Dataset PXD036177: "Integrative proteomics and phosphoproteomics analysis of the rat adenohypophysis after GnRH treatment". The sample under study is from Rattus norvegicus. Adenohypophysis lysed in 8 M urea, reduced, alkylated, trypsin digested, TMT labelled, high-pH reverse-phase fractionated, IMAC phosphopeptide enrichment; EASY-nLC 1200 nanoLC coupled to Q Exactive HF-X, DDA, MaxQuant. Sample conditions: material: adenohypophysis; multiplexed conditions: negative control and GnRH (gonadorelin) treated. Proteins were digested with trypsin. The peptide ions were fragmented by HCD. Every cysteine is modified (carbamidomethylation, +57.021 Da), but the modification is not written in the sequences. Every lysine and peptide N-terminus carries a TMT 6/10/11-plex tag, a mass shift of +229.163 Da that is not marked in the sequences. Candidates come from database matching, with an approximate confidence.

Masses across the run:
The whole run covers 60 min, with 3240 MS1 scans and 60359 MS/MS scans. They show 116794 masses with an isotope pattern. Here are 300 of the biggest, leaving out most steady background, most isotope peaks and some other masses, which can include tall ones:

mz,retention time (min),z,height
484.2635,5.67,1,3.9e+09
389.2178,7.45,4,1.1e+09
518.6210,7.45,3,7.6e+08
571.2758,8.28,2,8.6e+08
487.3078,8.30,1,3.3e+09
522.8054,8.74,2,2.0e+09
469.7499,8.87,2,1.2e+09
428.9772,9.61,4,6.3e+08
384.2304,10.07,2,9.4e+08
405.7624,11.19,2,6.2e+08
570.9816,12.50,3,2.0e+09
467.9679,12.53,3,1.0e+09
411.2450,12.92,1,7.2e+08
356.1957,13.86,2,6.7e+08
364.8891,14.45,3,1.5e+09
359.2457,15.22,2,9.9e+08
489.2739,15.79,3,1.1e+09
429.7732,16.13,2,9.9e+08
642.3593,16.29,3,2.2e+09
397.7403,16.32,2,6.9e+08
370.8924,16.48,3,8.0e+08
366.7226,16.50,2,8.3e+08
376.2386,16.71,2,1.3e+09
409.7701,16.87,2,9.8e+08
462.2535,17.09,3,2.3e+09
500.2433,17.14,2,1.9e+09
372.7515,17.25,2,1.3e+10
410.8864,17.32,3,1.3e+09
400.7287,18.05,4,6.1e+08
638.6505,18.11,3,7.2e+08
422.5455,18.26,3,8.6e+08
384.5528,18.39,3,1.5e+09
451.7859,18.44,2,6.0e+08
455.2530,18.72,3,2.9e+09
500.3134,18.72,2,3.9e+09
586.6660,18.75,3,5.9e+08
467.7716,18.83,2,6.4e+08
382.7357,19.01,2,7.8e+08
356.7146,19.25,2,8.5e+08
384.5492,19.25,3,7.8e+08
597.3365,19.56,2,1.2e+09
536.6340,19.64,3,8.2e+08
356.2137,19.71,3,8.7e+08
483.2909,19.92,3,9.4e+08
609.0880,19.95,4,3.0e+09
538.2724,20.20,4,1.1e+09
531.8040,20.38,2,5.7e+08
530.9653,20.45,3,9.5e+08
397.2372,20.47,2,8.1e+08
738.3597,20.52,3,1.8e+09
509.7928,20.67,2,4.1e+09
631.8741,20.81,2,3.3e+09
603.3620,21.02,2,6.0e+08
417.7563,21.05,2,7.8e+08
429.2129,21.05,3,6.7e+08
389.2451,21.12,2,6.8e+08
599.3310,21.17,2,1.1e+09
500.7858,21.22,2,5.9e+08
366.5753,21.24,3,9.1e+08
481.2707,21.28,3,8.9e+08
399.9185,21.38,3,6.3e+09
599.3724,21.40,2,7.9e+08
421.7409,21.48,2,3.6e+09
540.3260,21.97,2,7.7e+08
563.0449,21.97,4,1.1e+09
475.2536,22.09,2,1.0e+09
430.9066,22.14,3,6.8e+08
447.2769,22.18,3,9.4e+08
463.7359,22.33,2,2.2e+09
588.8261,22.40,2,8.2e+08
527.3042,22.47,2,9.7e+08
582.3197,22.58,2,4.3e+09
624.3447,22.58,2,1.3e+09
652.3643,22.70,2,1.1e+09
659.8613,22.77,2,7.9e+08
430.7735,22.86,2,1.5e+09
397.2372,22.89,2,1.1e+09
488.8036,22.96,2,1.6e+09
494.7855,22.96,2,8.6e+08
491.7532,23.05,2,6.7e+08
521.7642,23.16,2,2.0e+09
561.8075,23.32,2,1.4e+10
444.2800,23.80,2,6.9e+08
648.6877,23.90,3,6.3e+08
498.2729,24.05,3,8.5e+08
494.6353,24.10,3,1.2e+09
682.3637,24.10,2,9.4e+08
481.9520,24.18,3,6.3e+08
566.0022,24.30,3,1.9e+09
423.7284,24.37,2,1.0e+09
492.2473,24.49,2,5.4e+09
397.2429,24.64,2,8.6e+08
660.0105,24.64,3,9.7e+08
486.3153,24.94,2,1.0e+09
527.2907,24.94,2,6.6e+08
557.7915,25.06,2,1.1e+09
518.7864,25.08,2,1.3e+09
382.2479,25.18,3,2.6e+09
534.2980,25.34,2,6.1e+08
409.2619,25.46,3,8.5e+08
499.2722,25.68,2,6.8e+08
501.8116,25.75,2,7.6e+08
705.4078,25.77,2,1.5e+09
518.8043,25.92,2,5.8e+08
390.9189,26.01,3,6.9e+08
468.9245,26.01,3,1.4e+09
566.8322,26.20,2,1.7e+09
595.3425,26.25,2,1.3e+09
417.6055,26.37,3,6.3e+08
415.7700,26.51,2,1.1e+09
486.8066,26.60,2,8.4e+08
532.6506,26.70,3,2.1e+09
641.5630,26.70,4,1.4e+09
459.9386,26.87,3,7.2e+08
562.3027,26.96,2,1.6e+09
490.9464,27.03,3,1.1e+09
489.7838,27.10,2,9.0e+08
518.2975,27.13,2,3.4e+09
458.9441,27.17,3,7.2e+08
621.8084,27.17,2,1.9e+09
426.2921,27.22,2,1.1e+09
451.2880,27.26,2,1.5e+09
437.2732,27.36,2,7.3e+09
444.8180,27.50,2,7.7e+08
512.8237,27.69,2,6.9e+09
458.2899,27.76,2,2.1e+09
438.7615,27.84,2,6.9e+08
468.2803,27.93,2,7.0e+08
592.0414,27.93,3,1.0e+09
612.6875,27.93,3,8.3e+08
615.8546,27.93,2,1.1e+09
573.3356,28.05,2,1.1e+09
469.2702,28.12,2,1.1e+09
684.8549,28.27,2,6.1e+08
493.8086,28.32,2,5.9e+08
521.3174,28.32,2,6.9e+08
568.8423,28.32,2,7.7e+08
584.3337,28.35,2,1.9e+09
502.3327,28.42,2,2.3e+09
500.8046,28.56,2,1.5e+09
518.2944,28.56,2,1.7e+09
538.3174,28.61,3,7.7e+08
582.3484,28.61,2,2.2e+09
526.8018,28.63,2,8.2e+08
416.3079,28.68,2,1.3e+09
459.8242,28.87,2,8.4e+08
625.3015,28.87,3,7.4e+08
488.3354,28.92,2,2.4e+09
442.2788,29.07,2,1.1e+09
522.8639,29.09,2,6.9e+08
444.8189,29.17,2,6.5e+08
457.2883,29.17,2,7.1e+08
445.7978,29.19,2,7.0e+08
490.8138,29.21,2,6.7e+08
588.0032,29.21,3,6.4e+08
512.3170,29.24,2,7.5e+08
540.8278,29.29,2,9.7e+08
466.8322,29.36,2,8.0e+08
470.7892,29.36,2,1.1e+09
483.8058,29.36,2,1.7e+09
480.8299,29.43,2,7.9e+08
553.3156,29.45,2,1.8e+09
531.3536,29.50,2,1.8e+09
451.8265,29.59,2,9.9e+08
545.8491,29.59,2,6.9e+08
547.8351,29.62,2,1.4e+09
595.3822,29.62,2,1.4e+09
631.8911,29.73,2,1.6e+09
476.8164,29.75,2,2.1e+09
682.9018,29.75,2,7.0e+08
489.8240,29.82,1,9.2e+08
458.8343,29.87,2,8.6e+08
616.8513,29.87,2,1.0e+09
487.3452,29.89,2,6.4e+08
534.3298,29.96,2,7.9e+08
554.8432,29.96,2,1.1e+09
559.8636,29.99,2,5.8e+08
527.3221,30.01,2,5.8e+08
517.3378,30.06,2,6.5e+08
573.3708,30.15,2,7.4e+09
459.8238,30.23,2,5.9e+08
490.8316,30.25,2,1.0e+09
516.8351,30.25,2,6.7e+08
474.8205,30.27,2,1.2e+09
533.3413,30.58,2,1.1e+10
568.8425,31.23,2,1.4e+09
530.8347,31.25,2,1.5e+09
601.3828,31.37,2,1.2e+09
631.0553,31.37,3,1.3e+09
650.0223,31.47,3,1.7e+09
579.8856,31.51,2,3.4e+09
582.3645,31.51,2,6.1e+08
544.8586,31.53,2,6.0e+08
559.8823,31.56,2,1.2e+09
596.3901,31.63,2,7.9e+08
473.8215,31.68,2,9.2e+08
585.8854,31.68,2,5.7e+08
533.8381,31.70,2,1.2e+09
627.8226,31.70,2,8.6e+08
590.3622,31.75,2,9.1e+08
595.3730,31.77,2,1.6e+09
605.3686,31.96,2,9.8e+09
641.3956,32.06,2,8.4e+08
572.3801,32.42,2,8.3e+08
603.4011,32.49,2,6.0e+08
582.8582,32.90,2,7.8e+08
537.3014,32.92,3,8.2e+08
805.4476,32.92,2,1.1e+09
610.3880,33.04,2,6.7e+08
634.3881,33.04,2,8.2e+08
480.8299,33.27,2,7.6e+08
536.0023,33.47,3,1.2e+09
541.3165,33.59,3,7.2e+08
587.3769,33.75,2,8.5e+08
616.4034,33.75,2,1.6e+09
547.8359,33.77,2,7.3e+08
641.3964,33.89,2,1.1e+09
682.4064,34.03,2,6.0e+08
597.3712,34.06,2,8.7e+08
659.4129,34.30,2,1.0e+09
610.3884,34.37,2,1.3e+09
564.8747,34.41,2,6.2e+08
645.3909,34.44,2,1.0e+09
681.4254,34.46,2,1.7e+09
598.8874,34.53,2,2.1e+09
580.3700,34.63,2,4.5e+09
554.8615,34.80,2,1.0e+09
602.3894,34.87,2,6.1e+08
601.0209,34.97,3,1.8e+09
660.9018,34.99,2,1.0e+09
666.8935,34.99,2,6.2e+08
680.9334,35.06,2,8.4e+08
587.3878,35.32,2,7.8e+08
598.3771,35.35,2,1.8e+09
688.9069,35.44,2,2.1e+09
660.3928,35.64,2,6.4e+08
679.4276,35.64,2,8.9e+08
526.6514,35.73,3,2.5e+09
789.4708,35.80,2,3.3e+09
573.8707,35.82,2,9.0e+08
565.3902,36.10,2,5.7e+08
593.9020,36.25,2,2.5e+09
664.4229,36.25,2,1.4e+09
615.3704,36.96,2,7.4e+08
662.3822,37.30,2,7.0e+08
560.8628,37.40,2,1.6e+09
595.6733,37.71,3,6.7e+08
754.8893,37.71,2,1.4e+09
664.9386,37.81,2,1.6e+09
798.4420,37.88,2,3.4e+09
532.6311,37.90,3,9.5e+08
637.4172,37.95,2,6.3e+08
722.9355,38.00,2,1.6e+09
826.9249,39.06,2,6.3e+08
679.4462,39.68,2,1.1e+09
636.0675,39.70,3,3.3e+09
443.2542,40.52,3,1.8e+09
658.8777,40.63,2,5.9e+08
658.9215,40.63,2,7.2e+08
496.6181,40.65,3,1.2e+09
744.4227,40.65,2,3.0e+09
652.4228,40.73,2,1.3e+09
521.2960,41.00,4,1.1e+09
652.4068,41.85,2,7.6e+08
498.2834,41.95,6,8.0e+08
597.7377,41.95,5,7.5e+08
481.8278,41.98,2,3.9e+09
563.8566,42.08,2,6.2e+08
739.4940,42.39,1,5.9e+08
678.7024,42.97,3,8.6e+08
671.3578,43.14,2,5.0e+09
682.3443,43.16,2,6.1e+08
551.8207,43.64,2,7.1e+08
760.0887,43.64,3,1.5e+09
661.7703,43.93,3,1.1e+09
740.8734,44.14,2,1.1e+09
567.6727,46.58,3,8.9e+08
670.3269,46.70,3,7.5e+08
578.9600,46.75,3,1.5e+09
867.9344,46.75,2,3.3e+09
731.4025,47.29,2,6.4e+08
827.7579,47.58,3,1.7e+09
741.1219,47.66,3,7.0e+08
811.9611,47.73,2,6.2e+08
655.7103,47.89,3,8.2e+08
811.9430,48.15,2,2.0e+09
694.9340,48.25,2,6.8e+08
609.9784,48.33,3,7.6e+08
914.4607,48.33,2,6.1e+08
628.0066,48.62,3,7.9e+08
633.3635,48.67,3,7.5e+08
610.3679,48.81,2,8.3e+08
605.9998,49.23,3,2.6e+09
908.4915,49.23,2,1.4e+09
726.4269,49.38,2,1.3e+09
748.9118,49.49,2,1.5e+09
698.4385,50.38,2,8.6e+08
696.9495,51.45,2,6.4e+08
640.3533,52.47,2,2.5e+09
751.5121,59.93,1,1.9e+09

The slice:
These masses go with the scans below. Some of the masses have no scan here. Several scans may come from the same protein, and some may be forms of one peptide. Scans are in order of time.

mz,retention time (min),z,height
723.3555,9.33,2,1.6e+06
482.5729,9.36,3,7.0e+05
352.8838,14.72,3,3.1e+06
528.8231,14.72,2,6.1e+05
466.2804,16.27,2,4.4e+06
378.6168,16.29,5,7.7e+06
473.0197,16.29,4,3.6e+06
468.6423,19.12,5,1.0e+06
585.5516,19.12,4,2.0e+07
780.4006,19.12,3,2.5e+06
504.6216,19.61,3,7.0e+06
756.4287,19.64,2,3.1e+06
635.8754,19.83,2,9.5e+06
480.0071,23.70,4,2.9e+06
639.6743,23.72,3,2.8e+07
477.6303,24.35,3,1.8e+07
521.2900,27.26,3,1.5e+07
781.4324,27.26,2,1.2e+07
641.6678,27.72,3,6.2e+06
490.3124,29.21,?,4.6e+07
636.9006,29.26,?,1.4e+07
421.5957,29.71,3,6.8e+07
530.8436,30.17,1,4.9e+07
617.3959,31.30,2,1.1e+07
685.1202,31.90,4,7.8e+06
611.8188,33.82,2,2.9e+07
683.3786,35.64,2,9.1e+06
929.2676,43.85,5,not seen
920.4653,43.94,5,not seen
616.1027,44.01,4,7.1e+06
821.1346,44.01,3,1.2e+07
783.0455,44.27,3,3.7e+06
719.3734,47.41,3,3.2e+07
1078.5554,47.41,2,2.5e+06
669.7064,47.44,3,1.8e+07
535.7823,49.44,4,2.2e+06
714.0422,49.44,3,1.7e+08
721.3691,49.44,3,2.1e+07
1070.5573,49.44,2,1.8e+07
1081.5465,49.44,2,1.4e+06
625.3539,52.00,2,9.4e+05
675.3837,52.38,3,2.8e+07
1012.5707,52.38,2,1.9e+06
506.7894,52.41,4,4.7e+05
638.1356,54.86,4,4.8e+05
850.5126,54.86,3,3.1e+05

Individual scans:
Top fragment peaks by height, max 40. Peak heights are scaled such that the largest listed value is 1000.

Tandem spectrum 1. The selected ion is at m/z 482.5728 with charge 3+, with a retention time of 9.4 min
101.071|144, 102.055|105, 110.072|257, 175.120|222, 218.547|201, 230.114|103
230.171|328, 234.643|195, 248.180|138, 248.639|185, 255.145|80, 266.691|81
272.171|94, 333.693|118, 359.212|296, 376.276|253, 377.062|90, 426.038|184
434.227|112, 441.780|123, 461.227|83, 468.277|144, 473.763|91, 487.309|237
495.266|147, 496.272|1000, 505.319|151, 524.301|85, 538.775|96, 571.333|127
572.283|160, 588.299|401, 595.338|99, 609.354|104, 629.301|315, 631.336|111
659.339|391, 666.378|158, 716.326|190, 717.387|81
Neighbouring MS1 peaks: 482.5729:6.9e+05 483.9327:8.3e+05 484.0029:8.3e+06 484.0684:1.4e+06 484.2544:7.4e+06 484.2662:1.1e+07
Interpreted peaks: y2 = 230.114; y5 = 572.283; y6 = 629.301; y7 = 716.326; b2 = 434.227; b4 = 588.299; b5 = 659.339; b4-CH4SO = 524.301; b5-CH4SO = 595.338; b6-CH4SO = 666.378; imm(E) = 102.055; intact tag = 230.171
Assignment: M[+15.9949]GPGAASGGERPN
How sure: 85%
Lower-ranked matches: MGP[+15.9949]GAASGGERPN [15%]
Same sequence; the site is what is uncertain.

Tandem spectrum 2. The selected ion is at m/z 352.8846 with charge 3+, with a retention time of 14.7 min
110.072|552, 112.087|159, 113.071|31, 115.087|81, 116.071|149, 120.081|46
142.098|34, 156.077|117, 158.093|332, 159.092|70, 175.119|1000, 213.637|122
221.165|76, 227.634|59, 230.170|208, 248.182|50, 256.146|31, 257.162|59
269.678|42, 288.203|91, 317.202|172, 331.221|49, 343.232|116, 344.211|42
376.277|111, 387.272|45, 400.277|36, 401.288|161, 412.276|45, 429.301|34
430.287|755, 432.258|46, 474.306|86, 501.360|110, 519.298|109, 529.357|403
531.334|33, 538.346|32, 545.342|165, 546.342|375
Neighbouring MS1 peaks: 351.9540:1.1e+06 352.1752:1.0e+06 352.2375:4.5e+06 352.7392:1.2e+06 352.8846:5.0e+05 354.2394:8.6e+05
Interpreted peaks: y1 = 175.119; y2 = 288.203; y3 = 401.288; y4 = 538.346; y4 2+ = 269.678; b1 = 331.221; b3 = 519.298; y1-NH3 = 158.093; imm(H) = 110.072; imm(R-NH3) = 112.087; intact tag = 230.170
Assignment: TTSHLLR
How sure: 99%
Lower-ranked matches: none

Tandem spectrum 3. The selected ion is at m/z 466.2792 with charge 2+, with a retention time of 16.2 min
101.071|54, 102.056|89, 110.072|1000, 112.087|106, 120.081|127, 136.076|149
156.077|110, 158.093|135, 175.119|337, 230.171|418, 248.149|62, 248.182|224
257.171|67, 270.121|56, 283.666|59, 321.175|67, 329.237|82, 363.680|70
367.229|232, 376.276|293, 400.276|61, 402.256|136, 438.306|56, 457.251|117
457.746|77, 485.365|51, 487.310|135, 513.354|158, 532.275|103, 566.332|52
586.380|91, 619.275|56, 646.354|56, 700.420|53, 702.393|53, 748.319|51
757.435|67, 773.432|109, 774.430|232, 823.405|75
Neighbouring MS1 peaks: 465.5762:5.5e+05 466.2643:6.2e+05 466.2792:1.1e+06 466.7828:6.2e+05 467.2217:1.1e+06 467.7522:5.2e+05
Interpreted peaks: y1 = 175.119; b3 = 487.310; b4 = 586.380; b6 = 700.420; b7 = 757.435; y1-NH3 = 158.093; imm(R-NH3) = 112.087; intact tag = 230.171
Assignment: GSLVGGGR
How sure: 60%
Lower-ranked matches: none

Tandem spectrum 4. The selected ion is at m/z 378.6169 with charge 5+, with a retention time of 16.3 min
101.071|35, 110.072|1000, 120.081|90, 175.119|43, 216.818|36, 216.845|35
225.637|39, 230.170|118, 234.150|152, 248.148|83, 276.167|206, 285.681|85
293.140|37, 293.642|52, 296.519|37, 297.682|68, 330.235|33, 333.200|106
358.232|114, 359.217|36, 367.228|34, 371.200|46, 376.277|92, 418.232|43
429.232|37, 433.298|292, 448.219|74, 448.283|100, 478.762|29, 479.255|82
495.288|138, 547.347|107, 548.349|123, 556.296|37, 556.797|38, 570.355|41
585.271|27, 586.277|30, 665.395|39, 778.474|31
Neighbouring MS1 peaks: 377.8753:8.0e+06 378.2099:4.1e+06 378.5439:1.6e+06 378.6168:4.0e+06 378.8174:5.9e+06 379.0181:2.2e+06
Interpreted peaks: y1 = 376.277; y2 = 433.298; y3 = 570.355; y3 2+ = 285.681; y4 2+ = 359.217; y7 2+ = 556.296; y7 3+ = 371.200; b1 = 358.232; b2 = 495.288; b2 2+ = 248.148; b3 2+ = 297.682; b4 = 665.395; b4 2+ = 333.200; b5 = 778.474; y6-H2O 2+ = 478.762; y6-NH3 2+ = 479.255; a1 = 330.235; imm(Q) = 101.071; imm(H) = 110.072; imm(F) = 120.081; intact tag = 230.170; y7 2+ iso1 = 556.797
Assignment: QHVALHQEFHGK
How sure: 99%
Lower-ranked matches: none

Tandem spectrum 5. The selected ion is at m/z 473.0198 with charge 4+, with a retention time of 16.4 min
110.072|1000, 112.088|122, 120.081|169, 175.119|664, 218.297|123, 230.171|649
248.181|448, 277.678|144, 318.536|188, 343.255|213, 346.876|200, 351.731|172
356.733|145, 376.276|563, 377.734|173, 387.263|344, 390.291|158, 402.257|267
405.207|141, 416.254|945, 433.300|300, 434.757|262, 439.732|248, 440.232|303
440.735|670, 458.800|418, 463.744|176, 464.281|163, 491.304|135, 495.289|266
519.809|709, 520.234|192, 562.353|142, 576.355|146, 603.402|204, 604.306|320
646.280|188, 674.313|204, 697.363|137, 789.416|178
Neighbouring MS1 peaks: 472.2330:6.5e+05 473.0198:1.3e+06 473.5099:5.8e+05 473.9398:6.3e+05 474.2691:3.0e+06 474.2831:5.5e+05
Same neutral mass as scan 4, at another charge and at about the same time. Recurring here: scan 4's b2, y1 and y2.
Interpreted peaks: y1 = 376.276; y2 = 433.300; b2 = 495.289; b3-H2O = 576.355; imm(H) = 110.072; imm(F) = 120.081; intact tag = 230.171
Assignment: QHVALHQEFHGK
How sure: 90%
Lower-ranked matches: none

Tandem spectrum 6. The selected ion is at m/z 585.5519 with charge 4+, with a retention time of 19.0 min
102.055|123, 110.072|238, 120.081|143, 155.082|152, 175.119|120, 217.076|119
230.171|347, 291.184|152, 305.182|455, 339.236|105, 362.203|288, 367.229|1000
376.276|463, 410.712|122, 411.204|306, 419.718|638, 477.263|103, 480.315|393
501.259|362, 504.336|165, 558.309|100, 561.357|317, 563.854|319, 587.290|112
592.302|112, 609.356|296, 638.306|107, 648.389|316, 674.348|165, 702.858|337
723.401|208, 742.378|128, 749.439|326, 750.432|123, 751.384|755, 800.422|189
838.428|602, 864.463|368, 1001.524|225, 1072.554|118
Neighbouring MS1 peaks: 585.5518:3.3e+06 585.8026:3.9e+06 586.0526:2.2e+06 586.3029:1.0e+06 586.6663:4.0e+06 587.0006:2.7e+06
Interpreted peaks: y1 = 376.276; y2 = 504.336; y3 = 561.357; y4 = 648.389; y5 = 749.439; y6 = 864.463; y7 = 1001.524; y8 = 1072.554; y10 2+ = 674.348; y11 2+ = 702.858; y12 2+ = 751.384; b1 = 367.229; b2 = 480.315; b3 = 609.356; b3 2+ = 305.182; b4 = 723.401; b4 2+ = 362.203; b5 = 838.428; b5 2+ = 419.718; y9-NH3 2+ = 592.302; y12-H2O 2+ = 742.378; b5-H2O 2+ = 410.712; b5-NH3 2+ = 411.204; a1 = 339.236; internal PG = 155.082; internal PGFQAH = 638.306; imm(E) = 102.055; imm(H) = 110.072; imm(F) = 120.081; intact tag = 230.171
Assignment: HLENDPGFQAHDTSGQK
How sure: 99%
Lower-ranked matches: none

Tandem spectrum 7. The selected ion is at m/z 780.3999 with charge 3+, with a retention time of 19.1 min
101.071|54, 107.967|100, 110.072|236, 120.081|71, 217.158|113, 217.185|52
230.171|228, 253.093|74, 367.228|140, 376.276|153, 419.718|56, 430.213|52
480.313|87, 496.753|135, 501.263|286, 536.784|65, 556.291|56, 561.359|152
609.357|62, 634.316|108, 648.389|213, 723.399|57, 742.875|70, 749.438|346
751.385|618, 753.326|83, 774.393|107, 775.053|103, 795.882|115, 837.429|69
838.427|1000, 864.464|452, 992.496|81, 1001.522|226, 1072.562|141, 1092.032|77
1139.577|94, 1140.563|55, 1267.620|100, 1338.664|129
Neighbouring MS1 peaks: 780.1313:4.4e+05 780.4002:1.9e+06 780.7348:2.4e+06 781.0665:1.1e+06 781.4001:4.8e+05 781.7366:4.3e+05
Same neutral mass as scan 6, in a different charge state and at about the same time. Shared peaks include scan 6's y1, y3, y4, y5, y6, y7, y8 and y12 2+.
Interpreted peaks: y1 = 376.276; y3 = 561.359; y4 = 648.389; y5 = 749.438; y6 = 864.464; y7 = 1001.522; y7 2+ = 501.263; y8 = 1072.562; y8 2+ = 536.784; y12 2+ = 751.385; b1 = 367.228; b2 = 480.313; b3 = 609.357; b4 = 723.399; b5 = 838.427; b5 2+ = 419.718; b7 = 992.496; b7 2+ = 496.753; b8 = 1139.577; b9 = 1267.620; b9 2+ = 634.316; b10 = 1338.664; b12 2+ = 795.882; y12-NH3 2+ = 742.875; parent-H2O 3+ = 774.393; internal HD = 253.093; internal PGFQ = 430.213; imm(Q) = 101.071; imm(H) = 110.072; imm(F) = 120.081; intact tag = 230.171
Assignment: HLENDPGFQAHDTSGQK
How sure: 99%
Lower-ranked matches: none

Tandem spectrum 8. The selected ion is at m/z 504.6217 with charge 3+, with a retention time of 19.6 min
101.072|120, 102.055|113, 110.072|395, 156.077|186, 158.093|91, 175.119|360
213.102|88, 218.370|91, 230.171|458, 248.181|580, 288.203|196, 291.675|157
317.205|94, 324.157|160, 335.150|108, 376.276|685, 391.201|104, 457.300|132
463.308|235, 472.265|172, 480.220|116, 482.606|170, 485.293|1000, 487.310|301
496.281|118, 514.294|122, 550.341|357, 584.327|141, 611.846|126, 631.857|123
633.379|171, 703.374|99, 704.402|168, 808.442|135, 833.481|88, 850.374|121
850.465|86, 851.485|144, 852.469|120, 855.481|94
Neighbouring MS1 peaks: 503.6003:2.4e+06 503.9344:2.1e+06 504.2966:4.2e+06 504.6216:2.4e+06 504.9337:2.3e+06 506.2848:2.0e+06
Interpreted peaks: y1 = 376.276; y3 = 633.379; b1 = 317.205; b3 = 485.293; b6 = 808.442; y2-H2O = 487.310; a3 = 457.300; internal PPE = 324.157; imm(Q) = 101.072; imm(E) = 102.055; intact tag = 230.171
Assignment: SPAPPEAQEK
How sure: 99%
Lower-ranked matches: none

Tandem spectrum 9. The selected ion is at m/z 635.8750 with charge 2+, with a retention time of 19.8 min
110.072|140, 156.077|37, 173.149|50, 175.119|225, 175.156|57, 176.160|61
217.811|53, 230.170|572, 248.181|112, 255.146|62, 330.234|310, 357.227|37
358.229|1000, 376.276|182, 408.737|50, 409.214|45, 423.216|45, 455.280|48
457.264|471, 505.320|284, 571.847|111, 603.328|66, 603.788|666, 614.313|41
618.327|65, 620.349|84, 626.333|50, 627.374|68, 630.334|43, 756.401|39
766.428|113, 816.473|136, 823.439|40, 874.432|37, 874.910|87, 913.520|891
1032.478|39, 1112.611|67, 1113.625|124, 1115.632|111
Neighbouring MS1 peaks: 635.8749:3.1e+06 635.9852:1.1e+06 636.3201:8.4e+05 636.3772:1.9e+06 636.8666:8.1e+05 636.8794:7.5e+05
Interpreted peaks: y1 = 376.276; y2 = 505.320; y3 = 620.349; y5 = 816.473; y5 2+ = 408.737; y6 = 913.520; y6 2+ = 457.264; b1 = 358.229; b2 = 455.280; b5 = 766.428; a1 = 330.234; intact tag = 230.170
Assignment: QPPVDEK
How sure: 95%
Lower-ranked matches: none

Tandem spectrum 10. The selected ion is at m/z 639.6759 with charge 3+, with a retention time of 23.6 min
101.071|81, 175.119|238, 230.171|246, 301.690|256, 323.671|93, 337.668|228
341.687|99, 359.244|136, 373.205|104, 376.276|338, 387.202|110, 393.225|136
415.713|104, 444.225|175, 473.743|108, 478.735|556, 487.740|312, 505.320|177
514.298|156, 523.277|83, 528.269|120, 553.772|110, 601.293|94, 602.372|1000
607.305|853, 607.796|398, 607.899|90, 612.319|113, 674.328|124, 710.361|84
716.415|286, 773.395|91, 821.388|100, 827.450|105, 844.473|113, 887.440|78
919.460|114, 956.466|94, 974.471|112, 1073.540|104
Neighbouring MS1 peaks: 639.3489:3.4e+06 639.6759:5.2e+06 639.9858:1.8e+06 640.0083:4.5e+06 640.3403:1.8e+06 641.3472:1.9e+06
Interpreted peaks: y1 = 376.276; y2 = 505.320; y3 = 602.372; y3 2+ = 301.690; y4 = 716.415; y5 = 844.473; b2 = 514.298; b3 = 674.328; b3 2+ = 337.668; b4 = 773.395; b4 2+ = 387.202; b5 2+ = 415.713; b6 = 887.440; b6 2+ = 444.225; b7 = 974.471; b7 2+ = 487.740; b8 = 1073.540; y5-NH3 = 827.450; b7-H2O = 956.466; b7-H2O 2+ = 478.735; b8-H2O 2+ = 528.269; imm(Q) = 101.071; intact tag = 230.171
Assignment: FHCVGGSVQNPEK
How sure: 99%
Lower-ranked matches: none

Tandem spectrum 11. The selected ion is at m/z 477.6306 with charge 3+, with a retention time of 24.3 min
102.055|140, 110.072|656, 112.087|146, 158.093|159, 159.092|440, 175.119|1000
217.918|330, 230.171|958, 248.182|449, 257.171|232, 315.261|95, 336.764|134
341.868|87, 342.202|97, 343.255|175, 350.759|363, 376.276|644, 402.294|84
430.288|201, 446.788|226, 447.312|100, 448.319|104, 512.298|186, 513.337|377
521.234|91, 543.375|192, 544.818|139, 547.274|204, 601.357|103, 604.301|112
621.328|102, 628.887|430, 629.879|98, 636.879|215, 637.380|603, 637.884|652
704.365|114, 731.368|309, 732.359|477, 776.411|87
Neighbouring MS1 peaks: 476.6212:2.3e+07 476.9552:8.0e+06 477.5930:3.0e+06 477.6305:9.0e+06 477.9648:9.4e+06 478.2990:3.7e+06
Interpreted peaks: y1 = 175.119; y5 = 521.234; y7 = 731.368; y8 2+ = 544.818; b1 = 343.255; b2 2+ = 350.759; b8 2+ = 628.887; y1-NH3 = 158.093; b4-NH3 2+ = 447.312; a1 = 315.261; imm(R-NH3) = 112.087; intact tag = 230.171
Assignment: LKPLSGSDR
How sure: 95%
Lower-ranked matches: none

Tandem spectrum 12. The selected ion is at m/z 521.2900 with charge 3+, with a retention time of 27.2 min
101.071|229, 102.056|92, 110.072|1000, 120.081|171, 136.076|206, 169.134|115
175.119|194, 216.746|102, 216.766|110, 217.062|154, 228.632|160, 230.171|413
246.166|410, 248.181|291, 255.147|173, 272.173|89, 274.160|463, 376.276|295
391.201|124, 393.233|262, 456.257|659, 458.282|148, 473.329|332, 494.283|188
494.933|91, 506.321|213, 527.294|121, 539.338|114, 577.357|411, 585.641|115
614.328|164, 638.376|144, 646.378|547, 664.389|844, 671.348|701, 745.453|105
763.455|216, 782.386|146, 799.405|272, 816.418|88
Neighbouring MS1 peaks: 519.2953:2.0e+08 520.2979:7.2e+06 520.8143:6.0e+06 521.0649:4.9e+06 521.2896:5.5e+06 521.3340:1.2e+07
Interpreted peaks: y1 = 175.119; y2 = 272.173; y4 = 456.257; y4 2+ = 228.632; y5 = 527.294; y6 = 614.328; y7 = 671.348; y8 = 799.405; b1 = 393.233; b2 = 506.321; b3 = 577.357; b4 = 664.389; b5 = 763.455; y2-NH3 = 255.147; y8-NH3 = 782.386; y8-H2O 2+ = 391.201; b4-H2O = 646.378; b5-H2O = 745.453; imm(Q) = 101.071; imm(Y) = 136.076; intact tag = 230.171
Assignment: YIASVQGSAPSPR
How sure: 99%
Lower-ranked matches: none

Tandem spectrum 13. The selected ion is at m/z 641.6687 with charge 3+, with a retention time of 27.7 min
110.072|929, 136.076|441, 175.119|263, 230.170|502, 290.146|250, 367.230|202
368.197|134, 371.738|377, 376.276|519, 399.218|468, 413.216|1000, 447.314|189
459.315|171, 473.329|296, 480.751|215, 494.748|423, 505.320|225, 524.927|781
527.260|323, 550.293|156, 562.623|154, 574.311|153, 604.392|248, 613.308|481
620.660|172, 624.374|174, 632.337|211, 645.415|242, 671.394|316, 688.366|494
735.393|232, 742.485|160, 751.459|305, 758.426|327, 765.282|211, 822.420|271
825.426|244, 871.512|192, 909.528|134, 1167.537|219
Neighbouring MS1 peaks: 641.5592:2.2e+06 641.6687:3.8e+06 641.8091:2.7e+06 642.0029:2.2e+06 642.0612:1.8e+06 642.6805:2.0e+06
Interpreted peaks: y1 = 376.276; y4 = 735.393; y4 2+ = 368.197; y5 = 822.420; b4 = 688.366; b5 = 825.426; b5 2+ = 413.216; b6 2+ = 494.748; y2-CH4SO = 459.315; y4-CH4SO = 671.394; y5-CH4SO = 758.426; y6-CH4SO = 871.512; imm(H) = 110.072; imm(Y) = 136.076; intact tag = 230.170
Assignment: ICANHYISPDM[+15.9949]K
How sure: 99%
Lower-ranked matches: none

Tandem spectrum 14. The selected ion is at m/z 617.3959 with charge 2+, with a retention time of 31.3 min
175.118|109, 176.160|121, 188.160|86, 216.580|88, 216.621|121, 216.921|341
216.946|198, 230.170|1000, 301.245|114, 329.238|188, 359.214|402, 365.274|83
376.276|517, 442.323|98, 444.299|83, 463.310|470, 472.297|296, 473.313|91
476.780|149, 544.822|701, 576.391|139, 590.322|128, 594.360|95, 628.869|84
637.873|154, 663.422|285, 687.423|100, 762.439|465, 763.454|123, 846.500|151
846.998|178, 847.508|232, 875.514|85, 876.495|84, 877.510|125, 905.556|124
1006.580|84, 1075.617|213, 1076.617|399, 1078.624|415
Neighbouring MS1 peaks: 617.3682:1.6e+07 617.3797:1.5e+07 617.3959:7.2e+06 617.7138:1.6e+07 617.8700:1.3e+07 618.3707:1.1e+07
Interpreted peaks: y1 = 376.276; y2 = 463.310; y3 = 576.391; y4 = 663.422; y6 = 905.556; b1 = 329.238; a1 = 301.245; intact tag = 230.170
Assignment: VELSISK
How sure: 55%
Lower-ranked matches: VITEVSK [5%]; VLTEVSK [5%]

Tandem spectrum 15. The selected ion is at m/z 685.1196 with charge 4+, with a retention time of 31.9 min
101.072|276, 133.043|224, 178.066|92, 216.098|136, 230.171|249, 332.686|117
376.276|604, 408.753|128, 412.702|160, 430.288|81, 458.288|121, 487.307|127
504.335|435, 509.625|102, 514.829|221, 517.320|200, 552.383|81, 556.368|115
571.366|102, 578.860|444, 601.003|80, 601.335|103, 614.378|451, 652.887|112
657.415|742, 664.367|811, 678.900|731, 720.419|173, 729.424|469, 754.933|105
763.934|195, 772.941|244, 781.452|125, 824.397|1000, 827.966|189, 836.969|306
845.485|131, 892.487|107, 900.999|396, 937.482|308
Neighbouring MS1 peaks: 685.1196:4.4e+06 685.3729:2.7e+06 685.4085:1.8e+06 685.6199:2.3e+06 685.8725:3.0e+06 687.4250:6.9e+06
Interpreted peaks: y1 = 376.276; y2 = 504.335; y3 = 664.367; y3 2+ = 332.686; y4 = 824.397; y4 2+ = 412.702; y5 = 937.482; b3 2+ = 408.753; b4 2+ = 458.288; b5 2+ = 514.829; b6 2+ = 578.860; b7 2+ = 614.378; b8 2+ = 678.900; b9 2+ = 729.424; b10 2+ = 772.941; b11 2+ = 836.969; b12 2+ = 900.999; y2-NH3 = 487.307; b9-H2O 2+ = 720.419; b10-H2O 2+ = 763.934; b11-H2O 2+ = 827.966; b12-NH3 2+ = 892.487; internal SQ = 216.098; imm(Q) = 101.072; imm(C(cam)) = 133.043; intact tag = 230.171
Assignment: NKDVLQAETSQQLCCQK
How sure: 99%
Lower-ranked matches: none

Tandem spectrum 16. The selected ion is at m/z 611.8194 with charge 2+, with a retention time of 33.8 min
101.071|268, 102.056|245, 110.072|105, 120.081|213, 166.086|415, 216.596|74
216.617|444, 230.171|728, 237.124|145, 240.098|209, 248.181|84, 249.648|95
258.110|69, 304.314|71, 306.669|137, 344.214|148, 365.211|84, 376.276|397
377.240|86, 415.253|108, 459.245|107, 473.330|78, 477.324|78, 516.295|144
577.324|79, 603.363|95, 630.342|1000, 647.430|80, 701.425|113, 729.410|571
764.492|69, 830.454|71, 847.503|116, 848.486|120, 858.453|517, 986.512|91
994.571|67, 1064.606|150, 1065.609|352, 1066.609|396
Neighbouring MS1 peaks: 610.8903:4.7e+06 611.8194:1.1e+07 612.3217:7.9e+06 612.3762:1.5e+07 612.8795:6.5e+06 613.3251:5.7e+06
Interpreted peaks: y1 = 166.086; y2 = 237.124; b1 = 344.214; b2 = 415.253; b3 = 516.295; b4 = 630.342; b5 = 729.410; b6 = 858.453; b7 = 986.512; a6 = 830.454; imm(Q) = 101.071; imm(E) = 102.056; imm(F) = 120.081; intact tag = 230.171
Assignment: NATNVEQAF
How sure: 99%
Lower-ranked matches: none

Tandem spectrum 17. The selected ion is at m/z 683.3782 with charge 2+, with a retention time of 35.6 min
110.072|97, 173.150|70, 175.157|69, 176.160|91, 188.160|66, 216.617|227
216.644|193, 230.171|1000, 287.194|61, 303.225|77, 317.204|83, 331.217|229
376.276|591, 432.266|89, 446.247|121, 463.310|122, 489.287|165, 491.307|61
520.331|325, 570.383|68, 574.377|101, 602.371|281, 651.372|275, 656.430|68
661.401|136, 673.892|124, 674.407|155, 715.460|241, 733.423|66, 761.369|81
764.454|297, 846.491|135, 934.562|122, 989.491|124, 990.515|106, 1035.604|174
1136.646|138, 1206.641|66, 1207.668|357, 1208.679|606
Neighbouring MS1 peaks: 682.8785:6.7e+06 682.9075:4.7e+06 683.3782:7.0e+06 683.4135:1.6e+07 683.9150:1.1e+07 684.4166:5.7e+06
Interpreted peaks: y1 = 376.276; y2 = 491.307; y4 = 733.423; b1 = 317.204; b2 = 446.247; b4 = 761.369; b6 = 989.491; intact tag = 230.171
Assignment: SEWELDK as its M+1 isotope
How sure: 99%
Lower-ranked matches: none

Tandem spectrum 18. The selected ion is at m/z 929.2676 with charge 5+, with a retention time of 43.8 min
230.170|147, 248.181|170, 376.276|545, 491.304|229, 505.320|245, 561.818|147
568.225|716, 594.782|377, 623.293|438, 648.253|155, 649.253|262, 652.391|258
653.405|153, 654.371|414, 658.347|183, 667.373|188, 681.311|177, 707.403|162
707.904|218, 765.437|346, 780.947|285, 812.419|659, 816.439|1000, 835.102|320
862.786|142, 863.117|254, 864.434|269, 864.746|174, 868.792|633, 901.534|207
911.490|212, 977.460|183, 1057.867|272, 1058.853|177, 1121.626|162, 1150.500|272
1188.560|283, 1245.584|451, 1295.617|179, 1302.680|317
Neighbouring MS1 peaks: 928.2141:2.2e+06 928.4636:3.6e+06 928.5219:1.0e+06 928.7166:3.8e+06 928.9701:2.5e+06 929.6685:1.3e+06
Interpreted peaks: y1 = 376.276; y2 = 491.304; y3 = 654.371; y5 = 977.460; y7 = 1188.560; y7 2+ = 594.782; y8 = 1245.584; y8 2+ = 623.293; b8 2+ = 780.947; b17 3+ = 835.102; b18 2+ = 1302.680; b18 3+ = 868.792; b23 3+ = 1057.867; internal PPEED = 568.225; internal PPEEDL = 681.311; intact tag = 230.170
Assignment: AEKGDEKDPAVMAQSEETPPEEDLLGPNCYYDK
How sure: 90%
Lower-ranked matches: none

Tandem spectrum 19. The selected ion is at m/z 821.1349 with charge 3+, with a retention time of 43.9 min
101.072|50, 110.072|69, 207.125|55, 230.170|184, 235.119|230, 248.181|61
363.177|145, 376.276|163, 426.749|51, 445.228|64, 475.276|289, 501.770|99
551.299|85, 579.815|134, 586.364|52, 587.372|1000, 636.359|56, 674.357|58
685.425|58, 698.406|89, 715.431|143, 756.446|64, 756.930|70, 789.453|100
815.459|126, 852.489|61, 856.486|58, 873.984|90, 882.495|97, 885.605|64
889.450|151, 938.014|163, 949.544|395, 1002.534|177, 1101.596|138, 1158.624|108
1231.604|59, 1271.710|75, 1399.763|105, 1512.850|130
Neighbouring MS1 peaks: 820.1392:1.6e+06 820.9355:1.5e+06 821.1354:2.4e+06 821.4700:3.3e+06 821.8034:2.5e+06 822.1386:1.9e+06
Interpreted peaks: y1 = 376.276; y4 = 587.372; y5 = 715.431; y6 = 852.489; y6 2+ = 426.749; y7 = 949.544; y7 2+ = 475.276; b4 = 674.357; b7 = 889.450; b8 = 1002.534; b9 = 1101.596; b10 = 1158.624; b11 = 1271.710; b12 = 1399.763; b13 = 1512.850; b15 2+ = 873.984; b16 2+ = 938.014; y5-NH3 = 698.406; parent-NH3 3+ = 815.459; internal PH-CO = 207.125; internal PH = 235.119; internal PHQ = 363.177; imm(Q) = 101.072; imm(H) = 110.072; intact tag = 230.170
Assignment: SVEESAGLVGLQLPHQPGGK
How sure: 99%
Lower-ranked matches: none

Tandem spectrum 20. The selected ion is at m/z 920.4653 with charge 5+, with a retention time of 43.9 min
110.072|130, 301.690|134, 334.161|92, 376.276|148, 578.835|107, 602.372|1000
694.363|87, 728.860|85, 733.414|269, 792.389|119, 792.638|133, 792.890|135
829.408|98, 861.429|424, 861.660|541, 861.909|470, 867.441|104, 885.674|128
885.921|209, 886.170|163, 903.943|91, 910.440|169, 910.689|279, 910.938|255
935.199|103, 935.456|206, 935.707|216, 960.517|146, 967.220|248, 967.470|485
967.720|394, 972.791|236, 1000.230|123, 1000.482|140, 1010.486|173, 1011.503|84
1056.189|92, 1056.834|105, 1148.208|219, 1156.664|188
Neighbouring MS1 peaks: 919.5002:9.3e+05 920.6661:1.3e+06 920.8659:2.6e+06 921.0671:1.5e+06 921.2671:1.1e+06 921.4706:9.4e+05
Interpreted peaks: y1 = 376.276; y3 = 602.372; y3 2+ = 301.690; y4 = 733.414; y8 = 1156.664; y8 2+ = 578.835; b12 2+ = 867.441; b20 3+ = 972.791; b21 3+ = 1010.486; b22 3+ = 1056.189; b24 3+ = 1148.208; imm(H) = 110.072
Assignment: ANTSDLEKDDDAYKTEDSDDIHFEPVVQMPEK
How sure: 90%
Lower-ranked matches: none

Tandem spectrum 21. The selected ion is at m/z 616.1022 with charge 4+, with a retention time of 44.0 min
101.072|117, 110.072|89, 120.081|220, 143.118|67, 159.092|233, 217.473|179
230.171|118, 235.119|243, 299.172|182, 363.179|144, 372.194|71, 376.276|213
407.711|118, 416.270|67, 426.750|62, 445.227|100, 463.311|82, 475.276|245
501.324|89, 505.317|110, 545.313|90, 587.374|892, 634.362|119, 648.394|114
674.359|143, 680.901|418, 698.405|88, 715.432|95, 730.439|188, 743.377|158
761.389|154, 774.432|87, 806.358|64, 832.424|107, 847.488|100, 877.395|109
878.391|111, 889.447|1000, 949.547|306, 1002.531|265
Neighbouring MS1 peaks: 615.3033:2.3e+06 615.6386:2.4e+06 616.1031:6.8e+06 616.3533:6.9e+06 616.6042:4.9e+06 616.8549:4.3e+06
Same neutral mass as scan 19, at another charge and at about the same time. Recurring here: scan 19's b7, b8, y1, y4, y5, y6 2+, y7 and y7 2+.
Interpreted peaks: y1 = 376.276; y4 = 587.374; y5 = 715.432; y6 2+ = 426.750; y7 = 949.547; y7 2+ = 475.276; y11 2+ = 680.901; y12 2+ = 730.439; b2 = 416.270; b3 = 545.313; b4 = 674.359; b5 = 761.389; b6 = 832.424; b7 = 889.447; b8 = 1002.531; y5-NH3 = 698.405; b5-H2O = 743.377; internal PH = 235.119; internal GLQ = 299.172; internal PHQ = 363.179; imm(Q) = 101.072; imm(H) = 110.072; intact tag = 230.171
Assignment: SVEESAGLVGLQLPHQPGGK
How sure: 99%
Lower-ranked matches: none

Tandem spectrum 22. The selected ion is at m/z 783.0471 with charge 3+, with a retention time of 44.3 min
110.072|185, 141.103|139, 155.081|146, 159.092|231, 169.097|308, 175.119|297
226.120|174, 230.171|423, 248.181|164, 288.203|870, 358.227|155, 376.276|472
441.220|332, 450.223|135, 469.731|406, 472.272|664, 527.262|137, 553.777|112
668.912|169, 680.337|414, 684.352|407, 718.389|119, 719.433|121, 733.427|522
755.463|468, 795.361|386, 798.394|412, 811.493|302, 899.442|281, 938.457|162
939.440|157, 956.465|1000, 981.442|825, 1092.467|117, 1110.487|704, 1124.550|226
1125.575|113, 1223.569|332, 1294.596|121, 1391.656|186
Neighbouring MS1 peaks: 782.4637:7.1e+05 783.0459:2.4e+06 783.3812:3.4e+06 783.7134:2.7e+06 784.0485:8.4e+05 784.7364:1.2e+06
Interpreted peaks: y1 = 175.119; y2 = 288.203; y5 = 680.337; y6 = 795.361; y7 = 981.442; y8 = 1110.487; y9 = 1223.569; y10 = 1294.596; y11 = 1391.656; b1 = 358.227; b2 = 472.272; b4 = 684.352; b5 = 798.394; b6 = 899.442; b7 = 956.465; b9 = 1124.550; y8-H2O = 1092.467; b7-H2O = 938.457; b7-NH3 = 939.440; internal PA-CO = 141.103; internal GP = 155.081; internal PA = 169.097; internal GPA = 226.120; imm(W) = 159.092; intact tag = 230.171
Assignment: QNPDNTGPALEWDNYDLR
How sure: 99%
Lower-ranked matches: none

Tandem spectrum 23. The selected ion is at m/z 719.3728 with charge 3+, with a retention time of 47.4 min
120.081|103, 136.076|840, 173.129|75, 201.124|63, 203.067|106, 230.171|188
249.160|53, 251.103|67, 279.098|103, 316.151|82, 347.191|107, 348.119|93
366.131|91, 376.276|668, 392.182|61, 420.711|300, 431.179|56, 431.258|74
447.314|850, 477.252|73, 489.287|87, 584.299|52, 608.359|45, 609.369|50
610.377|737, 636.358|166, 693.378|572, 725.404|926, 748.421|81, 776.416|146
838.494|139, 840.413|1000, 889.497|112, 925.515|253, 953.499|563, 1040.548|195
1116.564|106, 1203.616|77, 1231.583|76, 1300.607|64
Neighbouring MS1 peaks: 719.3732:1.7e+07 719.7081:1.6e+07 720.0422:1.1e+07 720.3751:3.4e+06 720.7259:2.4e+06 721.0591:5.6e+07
Interpreted peaks: y1 = 376.276; y2 = 447.314; y3 = 610.377; y4 = 725.404; y5 = 838.494; y6 = 925.515; y7 = 1040.548; y8 = 1203.616; b3 = 489.287; b4 = 636.358; b5 = 693.378; b6 = 840.413; b7 = 953.499; b8 = 1116.564; b9 = 1231.583; b6-CH4SO = 776.416; b7-CH4SO = 889.497; b10-H2O = 1300.607; a4 = 608.359; internal SL-CO = 173.129; internal SL = 201.124; internal DS = 203.067; internal YD-CO = 251.103; internal YD = 279.098; internal DSL = 316.151; internal YDS-H2O = 348.119; internal YDS = 366.131; internal IYD = 392.182; internal DSLD = 431.179; imm(F) = 120.081; imm(Y) = 136.076; intact tag = 230.171
Assignment: TTGFGM[+15.9949]IYDSLDYAK
How sure: 99%
Lower-ranked matches: none

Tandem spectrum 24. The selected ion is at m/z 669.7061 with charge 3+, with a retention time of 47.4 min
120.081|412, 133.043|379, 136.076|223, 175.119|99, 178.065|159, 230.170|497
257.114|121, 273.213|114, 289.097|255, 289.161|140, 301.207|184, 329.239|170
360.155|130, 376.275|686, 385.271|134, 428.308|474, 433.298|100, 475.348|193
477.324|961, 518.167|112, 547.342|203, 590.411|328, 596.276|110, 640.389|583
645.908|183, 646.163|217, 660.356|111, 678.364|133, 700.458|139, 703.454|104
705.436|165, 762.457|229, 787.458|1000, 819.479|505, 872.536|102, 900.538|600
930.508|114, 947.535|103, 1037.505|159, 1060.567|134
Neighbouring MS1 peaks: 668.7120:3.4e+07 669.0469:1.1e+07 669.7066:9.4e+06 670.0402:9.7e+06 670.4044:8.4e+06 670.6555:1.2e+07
Interpreted peaks: y1 = 376.275; y2 = 477.324; y3 = 590.411; y4 = 705.436; y5 = 762.457; y6 = 819.479; y7 = 947.535; b1 = 329.239; b2 = 428.308; b4 = 640.389; b5 = 787.458; b6 = 900.538; b7 = 1060.567; y7-NH3 = 930.508; internal CQ = 289.097; internal PDF = 360.155; imm(F) = 120.081; imm(C(cam)) = 133.043; intact tag = 230.170
Assignment: VVPDFICQGGDITK
How sure: 99%
Lower-ranked matches: none

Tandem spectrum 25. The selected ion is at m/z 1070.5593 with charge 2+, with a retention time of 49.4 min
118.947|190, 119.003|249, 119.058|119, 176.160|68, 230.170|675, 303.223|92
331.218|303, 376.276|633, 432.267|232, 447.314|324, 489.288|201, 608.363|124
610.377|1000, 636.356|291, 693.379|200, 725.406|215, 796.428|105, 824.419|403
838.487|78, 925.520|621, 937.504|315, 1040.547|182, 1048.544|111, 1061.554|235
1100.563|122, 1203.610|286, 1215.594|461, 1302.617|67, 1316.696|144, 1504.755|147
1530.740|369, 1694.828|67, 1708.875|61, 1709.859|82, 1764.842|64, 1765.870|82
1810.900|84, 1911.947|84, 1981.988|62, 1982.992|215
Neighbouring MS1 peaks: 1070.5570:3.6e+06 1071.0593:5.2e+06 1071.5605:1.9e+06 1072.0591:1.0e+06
Relative to scan 23, this peptide measures about 15.99 Da lighter. Shared peaks include that scan's y1, y2, y3, y4, y5, y6, y7 and y8. Moved by the same mass: that scan's b6 to 824.419, b7 to 937.504, b8 to 1100.563, b9 to 1215.594.
Interpreted peaks: y1 = 376.276; y2 = 447.314; y3 = 610.377; y4 = 725.406; y5 = 838.487; y6 = 925.520; y7 = 1040.547; y8 = 1203.610; y9 = 1316.696; y11 = 1504.755; b1 = 331.218; b2 = 432.267; b3 = 489.288; b4 = 636.356; b5 = 693.379; b6 = 824.419; b7 = 937.504; b8 = 1100.563; b9 = 1215.594; b10 = 1302.617; b12 = 1530.740; b14 = 1764.842; a1 = 303.223; a4 = 608.363; a6 = 796.428; parent-H2O 2+ = 1061.554; intact tag = 230.170
Assignment: TTGFGMIYDSLDYAK
How sure: 99%
Lower-ranked matches: none

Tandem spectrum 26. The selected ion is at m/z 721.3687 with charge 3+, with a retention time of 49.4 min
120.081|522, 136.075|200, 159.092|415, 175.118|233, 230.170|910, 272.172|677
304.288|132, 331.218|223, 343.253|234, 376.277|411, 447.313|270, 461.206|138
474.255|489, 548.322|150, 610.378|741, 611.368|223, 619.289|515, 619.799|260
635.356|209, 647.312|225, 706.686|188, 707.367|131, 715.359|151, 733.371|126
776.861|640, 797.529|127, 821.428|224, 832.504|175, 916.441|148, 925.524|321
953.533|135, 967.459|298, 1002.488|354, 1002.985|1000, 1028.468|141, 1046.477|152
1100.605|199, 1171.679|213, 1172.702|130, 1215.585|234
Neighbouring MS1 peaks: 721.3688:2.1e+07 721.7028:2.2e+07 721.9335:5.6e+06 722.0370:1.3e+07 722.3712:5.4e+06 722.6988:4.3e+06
Interpreted peaks: y1 = 376.277; y2 = 447.313; y3 = 610.378; y6 = 925.524; y14 2+ = 916.441; b1 = 331.218; parent-H2O 3+ = 715.359; imm(F) = 120.081; imm(Y) = 136.075; intact tag = 230.170
Assignment: TTGFGMIYDSLDYAK with a sodium ion in place of a proton (+21.982 Da); the site is not settled
How sure: 40%
Lower-ranked matches: none

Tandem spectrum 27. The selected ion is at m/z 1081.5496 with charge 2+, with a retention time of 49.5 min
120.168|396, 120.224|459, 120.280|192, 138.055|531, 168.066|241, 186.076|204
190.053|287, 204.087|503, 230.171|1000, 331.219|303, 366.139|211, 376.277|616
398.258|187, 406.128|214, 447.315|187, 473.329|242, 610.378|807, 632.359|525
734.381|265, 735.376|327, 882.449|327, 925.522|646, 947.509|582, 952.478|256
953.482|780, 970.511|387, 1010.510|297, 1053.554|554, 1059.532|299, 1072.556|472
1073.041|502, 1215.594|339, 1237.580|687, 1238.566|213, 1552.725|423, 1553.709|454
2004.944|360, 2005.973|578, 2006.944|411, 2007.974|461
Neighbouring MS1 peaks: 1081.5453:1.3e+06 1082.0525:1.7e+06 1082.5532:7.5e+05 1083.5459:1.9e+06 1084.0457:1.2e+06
Interpreted peaks: y1 = 376.277; y2 = 447.315; y3 = 610.378; y6 = 925.522; b1 = 331.219; b9 = 1237.580; b12 = 1552.725; parent-NH3 2+ = 1073.041; intact tag = 230.171
Assignment: TTGFGMIYDSLDYAK plus a sodium ion in place of a proton (+21.982 Da), site not determined
How sure: 40%
Lower-ranked matches: none

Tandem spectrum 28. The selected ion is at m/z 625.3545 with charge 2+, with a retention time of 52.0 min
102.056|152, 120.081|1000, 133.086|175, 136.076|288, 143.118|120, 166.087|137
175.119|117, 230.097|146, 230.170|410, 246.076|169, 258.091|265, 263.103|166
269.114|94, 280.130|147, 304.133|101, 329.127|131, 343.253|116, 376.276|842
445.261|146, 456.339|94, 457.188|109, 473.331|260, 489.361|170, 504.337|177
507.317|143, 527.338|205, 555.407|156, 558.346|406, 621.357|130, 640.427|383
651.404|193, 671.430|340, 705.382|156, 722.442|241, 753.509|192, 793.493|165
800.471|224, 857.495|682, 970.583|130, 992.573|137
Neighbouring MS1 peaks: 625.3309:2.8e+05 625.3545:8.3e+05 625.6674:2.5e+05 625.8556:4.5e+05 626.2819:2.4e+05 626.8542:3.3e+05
Interpreted peaks: y1 = 166.087; y2 = 280.130; b2 = 445.261; b3 = 558.346; b4 = 671.430; b5 = 800.471; b6 = 857.495; b7 = 970.583; y2-NH3 = 263.103; imm(E) = 102.056; imm(F) = 120.081; intact tag = 230.170
Assignment: QSILEGLNF
How sure: 99%
Lower-ranked matches: none

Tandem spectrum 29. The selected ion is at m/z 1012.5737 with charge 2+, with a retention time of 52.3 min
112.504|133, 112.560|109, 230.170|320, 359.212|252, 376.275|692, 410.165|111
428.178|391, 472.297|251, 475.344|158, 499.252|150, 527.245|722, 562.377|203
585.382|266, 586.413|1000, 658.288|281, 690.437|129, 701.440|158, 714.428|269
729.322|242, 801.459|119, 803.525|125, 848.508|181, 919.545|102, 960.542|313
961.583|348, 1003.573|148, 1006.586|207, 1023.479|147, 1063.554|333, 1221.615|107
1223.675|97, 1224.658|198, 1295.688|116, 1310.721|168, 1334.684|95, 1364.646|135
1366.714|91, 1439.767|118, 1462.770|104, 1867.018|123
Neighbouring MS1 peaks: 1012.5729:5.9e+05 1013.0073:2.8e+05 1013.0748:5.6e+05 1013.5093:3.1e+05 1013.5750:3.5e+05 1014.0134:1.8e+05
Interpreted peaks: y1 = 376.275; y2 = 475.344; y3 = 562.377; y4 = 690.437; y5 = 803.525; y7 = 961.583; y9 = 1223.675; y10 = 1310.721; y11 = 1439.767; b1 = 359.212; b2 = 472.297; b3 = 585.382; b4 = 714.428; b5 = 801.459; b7 = 1063.554; b9 = 1221.615; b10 = 1334.684; b11 = 1462.770; parent-H2O 2+ = 1003.573; intact tag = 230.170
Assignment: ELLESFDSALQSVK
How sure: 99%
Lower-ranked matches: none

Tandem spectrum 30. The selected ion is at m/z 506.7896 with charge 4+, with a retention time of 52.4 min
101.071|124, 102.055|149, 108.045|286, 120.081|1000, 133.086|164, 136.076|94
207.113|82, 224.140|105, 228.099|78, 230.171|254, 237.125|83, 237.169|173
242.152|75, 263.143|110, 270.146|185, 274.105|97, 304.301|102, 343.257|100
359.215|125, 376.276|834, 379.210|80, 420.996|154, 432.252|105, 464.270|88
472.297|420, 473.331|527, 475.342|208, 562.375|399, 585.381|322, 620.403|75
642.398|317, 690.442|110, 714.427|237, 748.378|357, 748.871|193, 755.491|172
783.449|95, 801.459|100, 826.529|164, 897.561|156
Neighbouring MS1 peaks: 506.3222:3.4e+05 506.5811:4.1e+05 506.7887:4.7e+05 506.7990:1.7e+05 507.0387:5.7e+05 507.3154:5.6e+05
Same neutral mass as scan 29, at another charge and at about the same time. The peaks in common include that scan's b2, b3, b4, b5, y1, y2, y3 and y4.
Interpreted peaks: y1 = 376.276; y2 = 475.342; y3 = 562.375; y4 = 690.442; b1 = 359.215; b2 = 472.297; b3 = 585.381; b4 = 714.427; b5 = 801.459; b5-H2O = 783.449; internal LQ = 242.152; internal DSA = 274.105; imm(Q) = 101.071; imm(E) = 102.055; imm(F) = 120.081; intact tag = 230.171
Assignment: ELLESFDSALQSVK
How sure: 99%
Lower-ranked matches: none
Likely also present: IEGLLAAFPK, 3+, precursor 506.32. Ions: y2 = 473.331; b4 = 642.398; b5 = 755.491; b6 = 826.529; b7 = 897.561

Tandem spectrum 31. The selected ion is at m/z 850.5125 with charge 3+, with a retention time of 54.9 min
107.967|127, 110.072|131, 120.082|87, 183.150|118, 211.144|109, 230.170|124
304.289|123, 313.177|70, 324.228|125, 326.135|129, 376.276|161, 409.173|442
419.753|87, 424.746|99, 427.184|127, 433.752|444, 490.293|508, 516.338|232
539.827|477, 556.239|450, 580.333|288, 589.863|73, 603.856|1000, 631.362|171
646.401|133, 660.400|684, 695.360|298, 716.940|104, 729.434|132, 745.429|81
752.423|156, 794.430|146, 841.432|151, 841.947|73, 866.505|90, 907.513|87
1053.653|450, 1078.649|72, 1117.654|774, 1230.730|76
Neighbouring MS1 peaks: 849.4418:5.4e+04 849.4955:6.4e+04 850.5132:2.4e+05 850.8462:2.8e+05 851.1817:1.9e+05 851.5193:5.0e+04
Interpreted peaks: y1 = 376.276; y3 = 580.333; y4 = 695.360; y5 = 794.430; y6 = 907.513; y8 = 1117.654; y9 = 1230.730; b5 = 729.434; b6 2+ = 433.752; b7 2+ = 490.293; b8 = 1078.649; b8 2+ = 539.827; b9 2+ = 603.856; b10 2+ = 660.400; b11 2+ = 716.940; y3-CH4SO = 516.338; y4-CH4SO = 631.362; y8-CH4SO = 1053.653; b6-H2O 2+ = 424.746; internal IP-CO = 183.150; internal IP = 211.144; internal LIP = 324.228; imm(H) = 110.072; intact tag = 230.170
Assignment: EVLASHLVQLIPILVN[+0.9840]GM[+15.9949]K
How sure: 99%
Lower-ranked matches: none

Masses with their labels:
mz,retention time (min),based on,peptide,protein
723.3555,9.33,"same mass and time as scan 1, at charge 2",M[+15.9949]GPGAASGGERPN (site uncertain),Rab1b
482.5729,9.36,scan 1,M[+15.9949]GPGAASGGERPN (site uncertain),Rab1b
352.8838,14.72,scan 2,TTSHLLR,Kmt2a
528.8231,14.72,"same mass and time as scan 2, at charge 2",TTSHLLR,Kmt2a
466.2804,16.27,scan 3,GSLVGGGR (uncertain),"Fam120a, if the peptide is right"
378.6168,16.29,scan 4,QHVALHQEFHGK,Fmc1
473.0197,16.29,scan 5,QHVALHQEFHGK,Fmc1
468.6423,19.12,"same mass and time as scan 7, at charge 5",HLENDPGFQAHDTSGQK,Ranbp2
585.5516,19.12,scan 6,HLENDPGFQAHDTSGQK,Ranbp2
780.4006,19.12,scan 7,HLENDPGFQAHDTSGQK,Ranbp2
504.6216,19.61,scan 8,SPAPPEAQEK,Cox17
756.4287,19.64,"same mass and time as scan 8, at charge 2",SPAPPEAQEK,Cox17
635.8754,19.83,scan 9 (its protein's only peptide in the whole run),QPPVDEK,Gsta6 (rests on one peptide)
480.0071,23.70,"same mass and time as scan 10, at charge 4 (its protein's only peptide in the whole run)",FHCVGGSVQNPEK,Pcsk2 (rests on one peptide)
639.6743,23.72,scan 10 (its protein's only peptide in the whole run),FHCVGGSVQNPEK,Pcsk2 (rests on one peptide)
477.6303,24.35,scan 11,LKPLSGSDR,Ranbp2
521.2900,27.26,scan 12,YIASVQGSAPSPR,Ranbp2
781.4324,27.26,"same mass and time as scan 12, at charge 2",YIASVQGSAPSPR,Ranbp2
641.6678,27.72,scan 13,ICANHYISPDM[+15.9949]K,Ranbp2
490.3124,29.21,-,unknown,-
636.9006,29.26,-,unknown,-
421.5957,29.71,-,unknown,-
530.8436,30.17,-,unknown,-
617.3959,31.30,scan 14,VELSISK (uncertain),-
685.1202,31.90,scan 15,NKDVLQAETSQQLCCQK,Snx6
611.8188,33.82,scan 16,NATNVEQAF,Rab1b
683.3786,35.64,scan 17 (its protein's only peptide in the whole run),SEWELDK as its M+1 isotope,Nxf1 (rests on one peptide)
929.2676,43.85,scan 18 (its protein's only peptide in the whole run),AEKGDEKDPAVMAQSEETPPEEDLLGPNCYYDK,Lsm14b (rests on one peptide)
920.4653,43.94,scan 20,ANTSDLEKDDDAYKTEDSDDIHFEPVVQMPEK,Ranbp2
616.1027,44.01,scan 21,SVEESAGLVGLQLPHQPGGK,Fmc1
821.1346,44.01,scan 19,SVEESAGLVGLQLPHQPGGK,Fmc1
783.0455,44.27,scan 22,QNPDNTGPALEWDNYDLR,Ranbp2
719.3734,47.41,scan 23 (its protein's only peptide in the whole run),TTGFGM[+15.9949]IYDSLDYAK,Rps24 (rests on one peptide)
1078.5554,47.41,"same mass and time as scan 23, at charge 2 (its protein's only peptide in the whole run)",TTGFGM[+15.9949]IYDSLDYAK,Rps24 (rests on one peptide)
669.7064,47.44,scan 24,VVPDFICQGGDITK,Ranbp2
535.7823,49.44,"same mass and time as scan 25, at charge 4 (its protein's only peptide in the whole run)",TTGFGMIYDSLDYAK,Rps24 (rests on one peptide)
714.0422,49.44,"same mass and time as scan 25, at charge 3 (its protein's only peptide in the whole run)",TTGFGMIYDSLDYAK,Rps24 (rests on one peptide)
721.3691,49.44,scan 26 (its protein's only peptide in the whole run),"TTGFGMIYDSLDYAK and a sodium ion in place of a proton (+21.982 Da), position not fixed by the fragments (only a guess)","Rps24, if the peptide is right (rests on one peptide)"
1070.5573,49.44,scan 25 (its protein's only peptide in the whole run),TTGFGMIYDSLDYAK,Rps24 (rests on one peptide)
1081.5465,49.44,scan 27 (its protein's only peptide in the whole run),"TTGFGMIYDSLDYAK plus a sodium ion in place of a proton (+21.982 Da), site not determined (only a guess)","Rps24, if the peptide is right (rests on one peptide)"
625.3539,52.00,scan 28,QSILEGLNF,Fam120a
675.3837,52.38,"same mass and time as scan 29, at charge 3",ELLESFDSALQSVK,Ranbp2
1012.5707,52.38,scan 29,ELLESFDSALQSVK,Ranbp2
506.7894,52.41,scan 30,ELLESFDSALQSVK,Ranbp2
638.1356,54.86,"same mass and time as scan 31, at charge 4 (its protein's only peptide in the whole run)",EVLASHLVQLIPILVN[+0.9840]GM[+15.9949]K,Tnpo2 (rests on one peptide)
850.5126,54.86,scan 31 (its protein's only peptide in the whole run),EVLASHLVQLIPILVN[+0.9840]GM[+15.9949]K,Tnpo2 (rests on one peptide)

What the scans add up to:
- Scans 1 and 16: 2 peptides of Ras-related protein Rab-1B (Rab1b, P10536). These scans cover residues 154-162 and 173-185 of its 201 residues.
- Scans 4, 5, 19 and 21: 2 peptides of Protein FMC1 homolog (Fmc1, Q4G012). These scans cover residues 75-86 and 90-109 of its 113 residues.
- Scans 6, 7, 11, 12, 13, 20, 22, 24, 29 and 30: 8 peptides of E3 SUMO-protein ligase RanBP2 (Ranbp2, A0A8I5YC36). These scans cover residues 11-23, 257-270, 1236-1247, 1791-1807, 1866-1897, 1970-1978, 2088-2105 and 3006-3019 of its 3114 residues.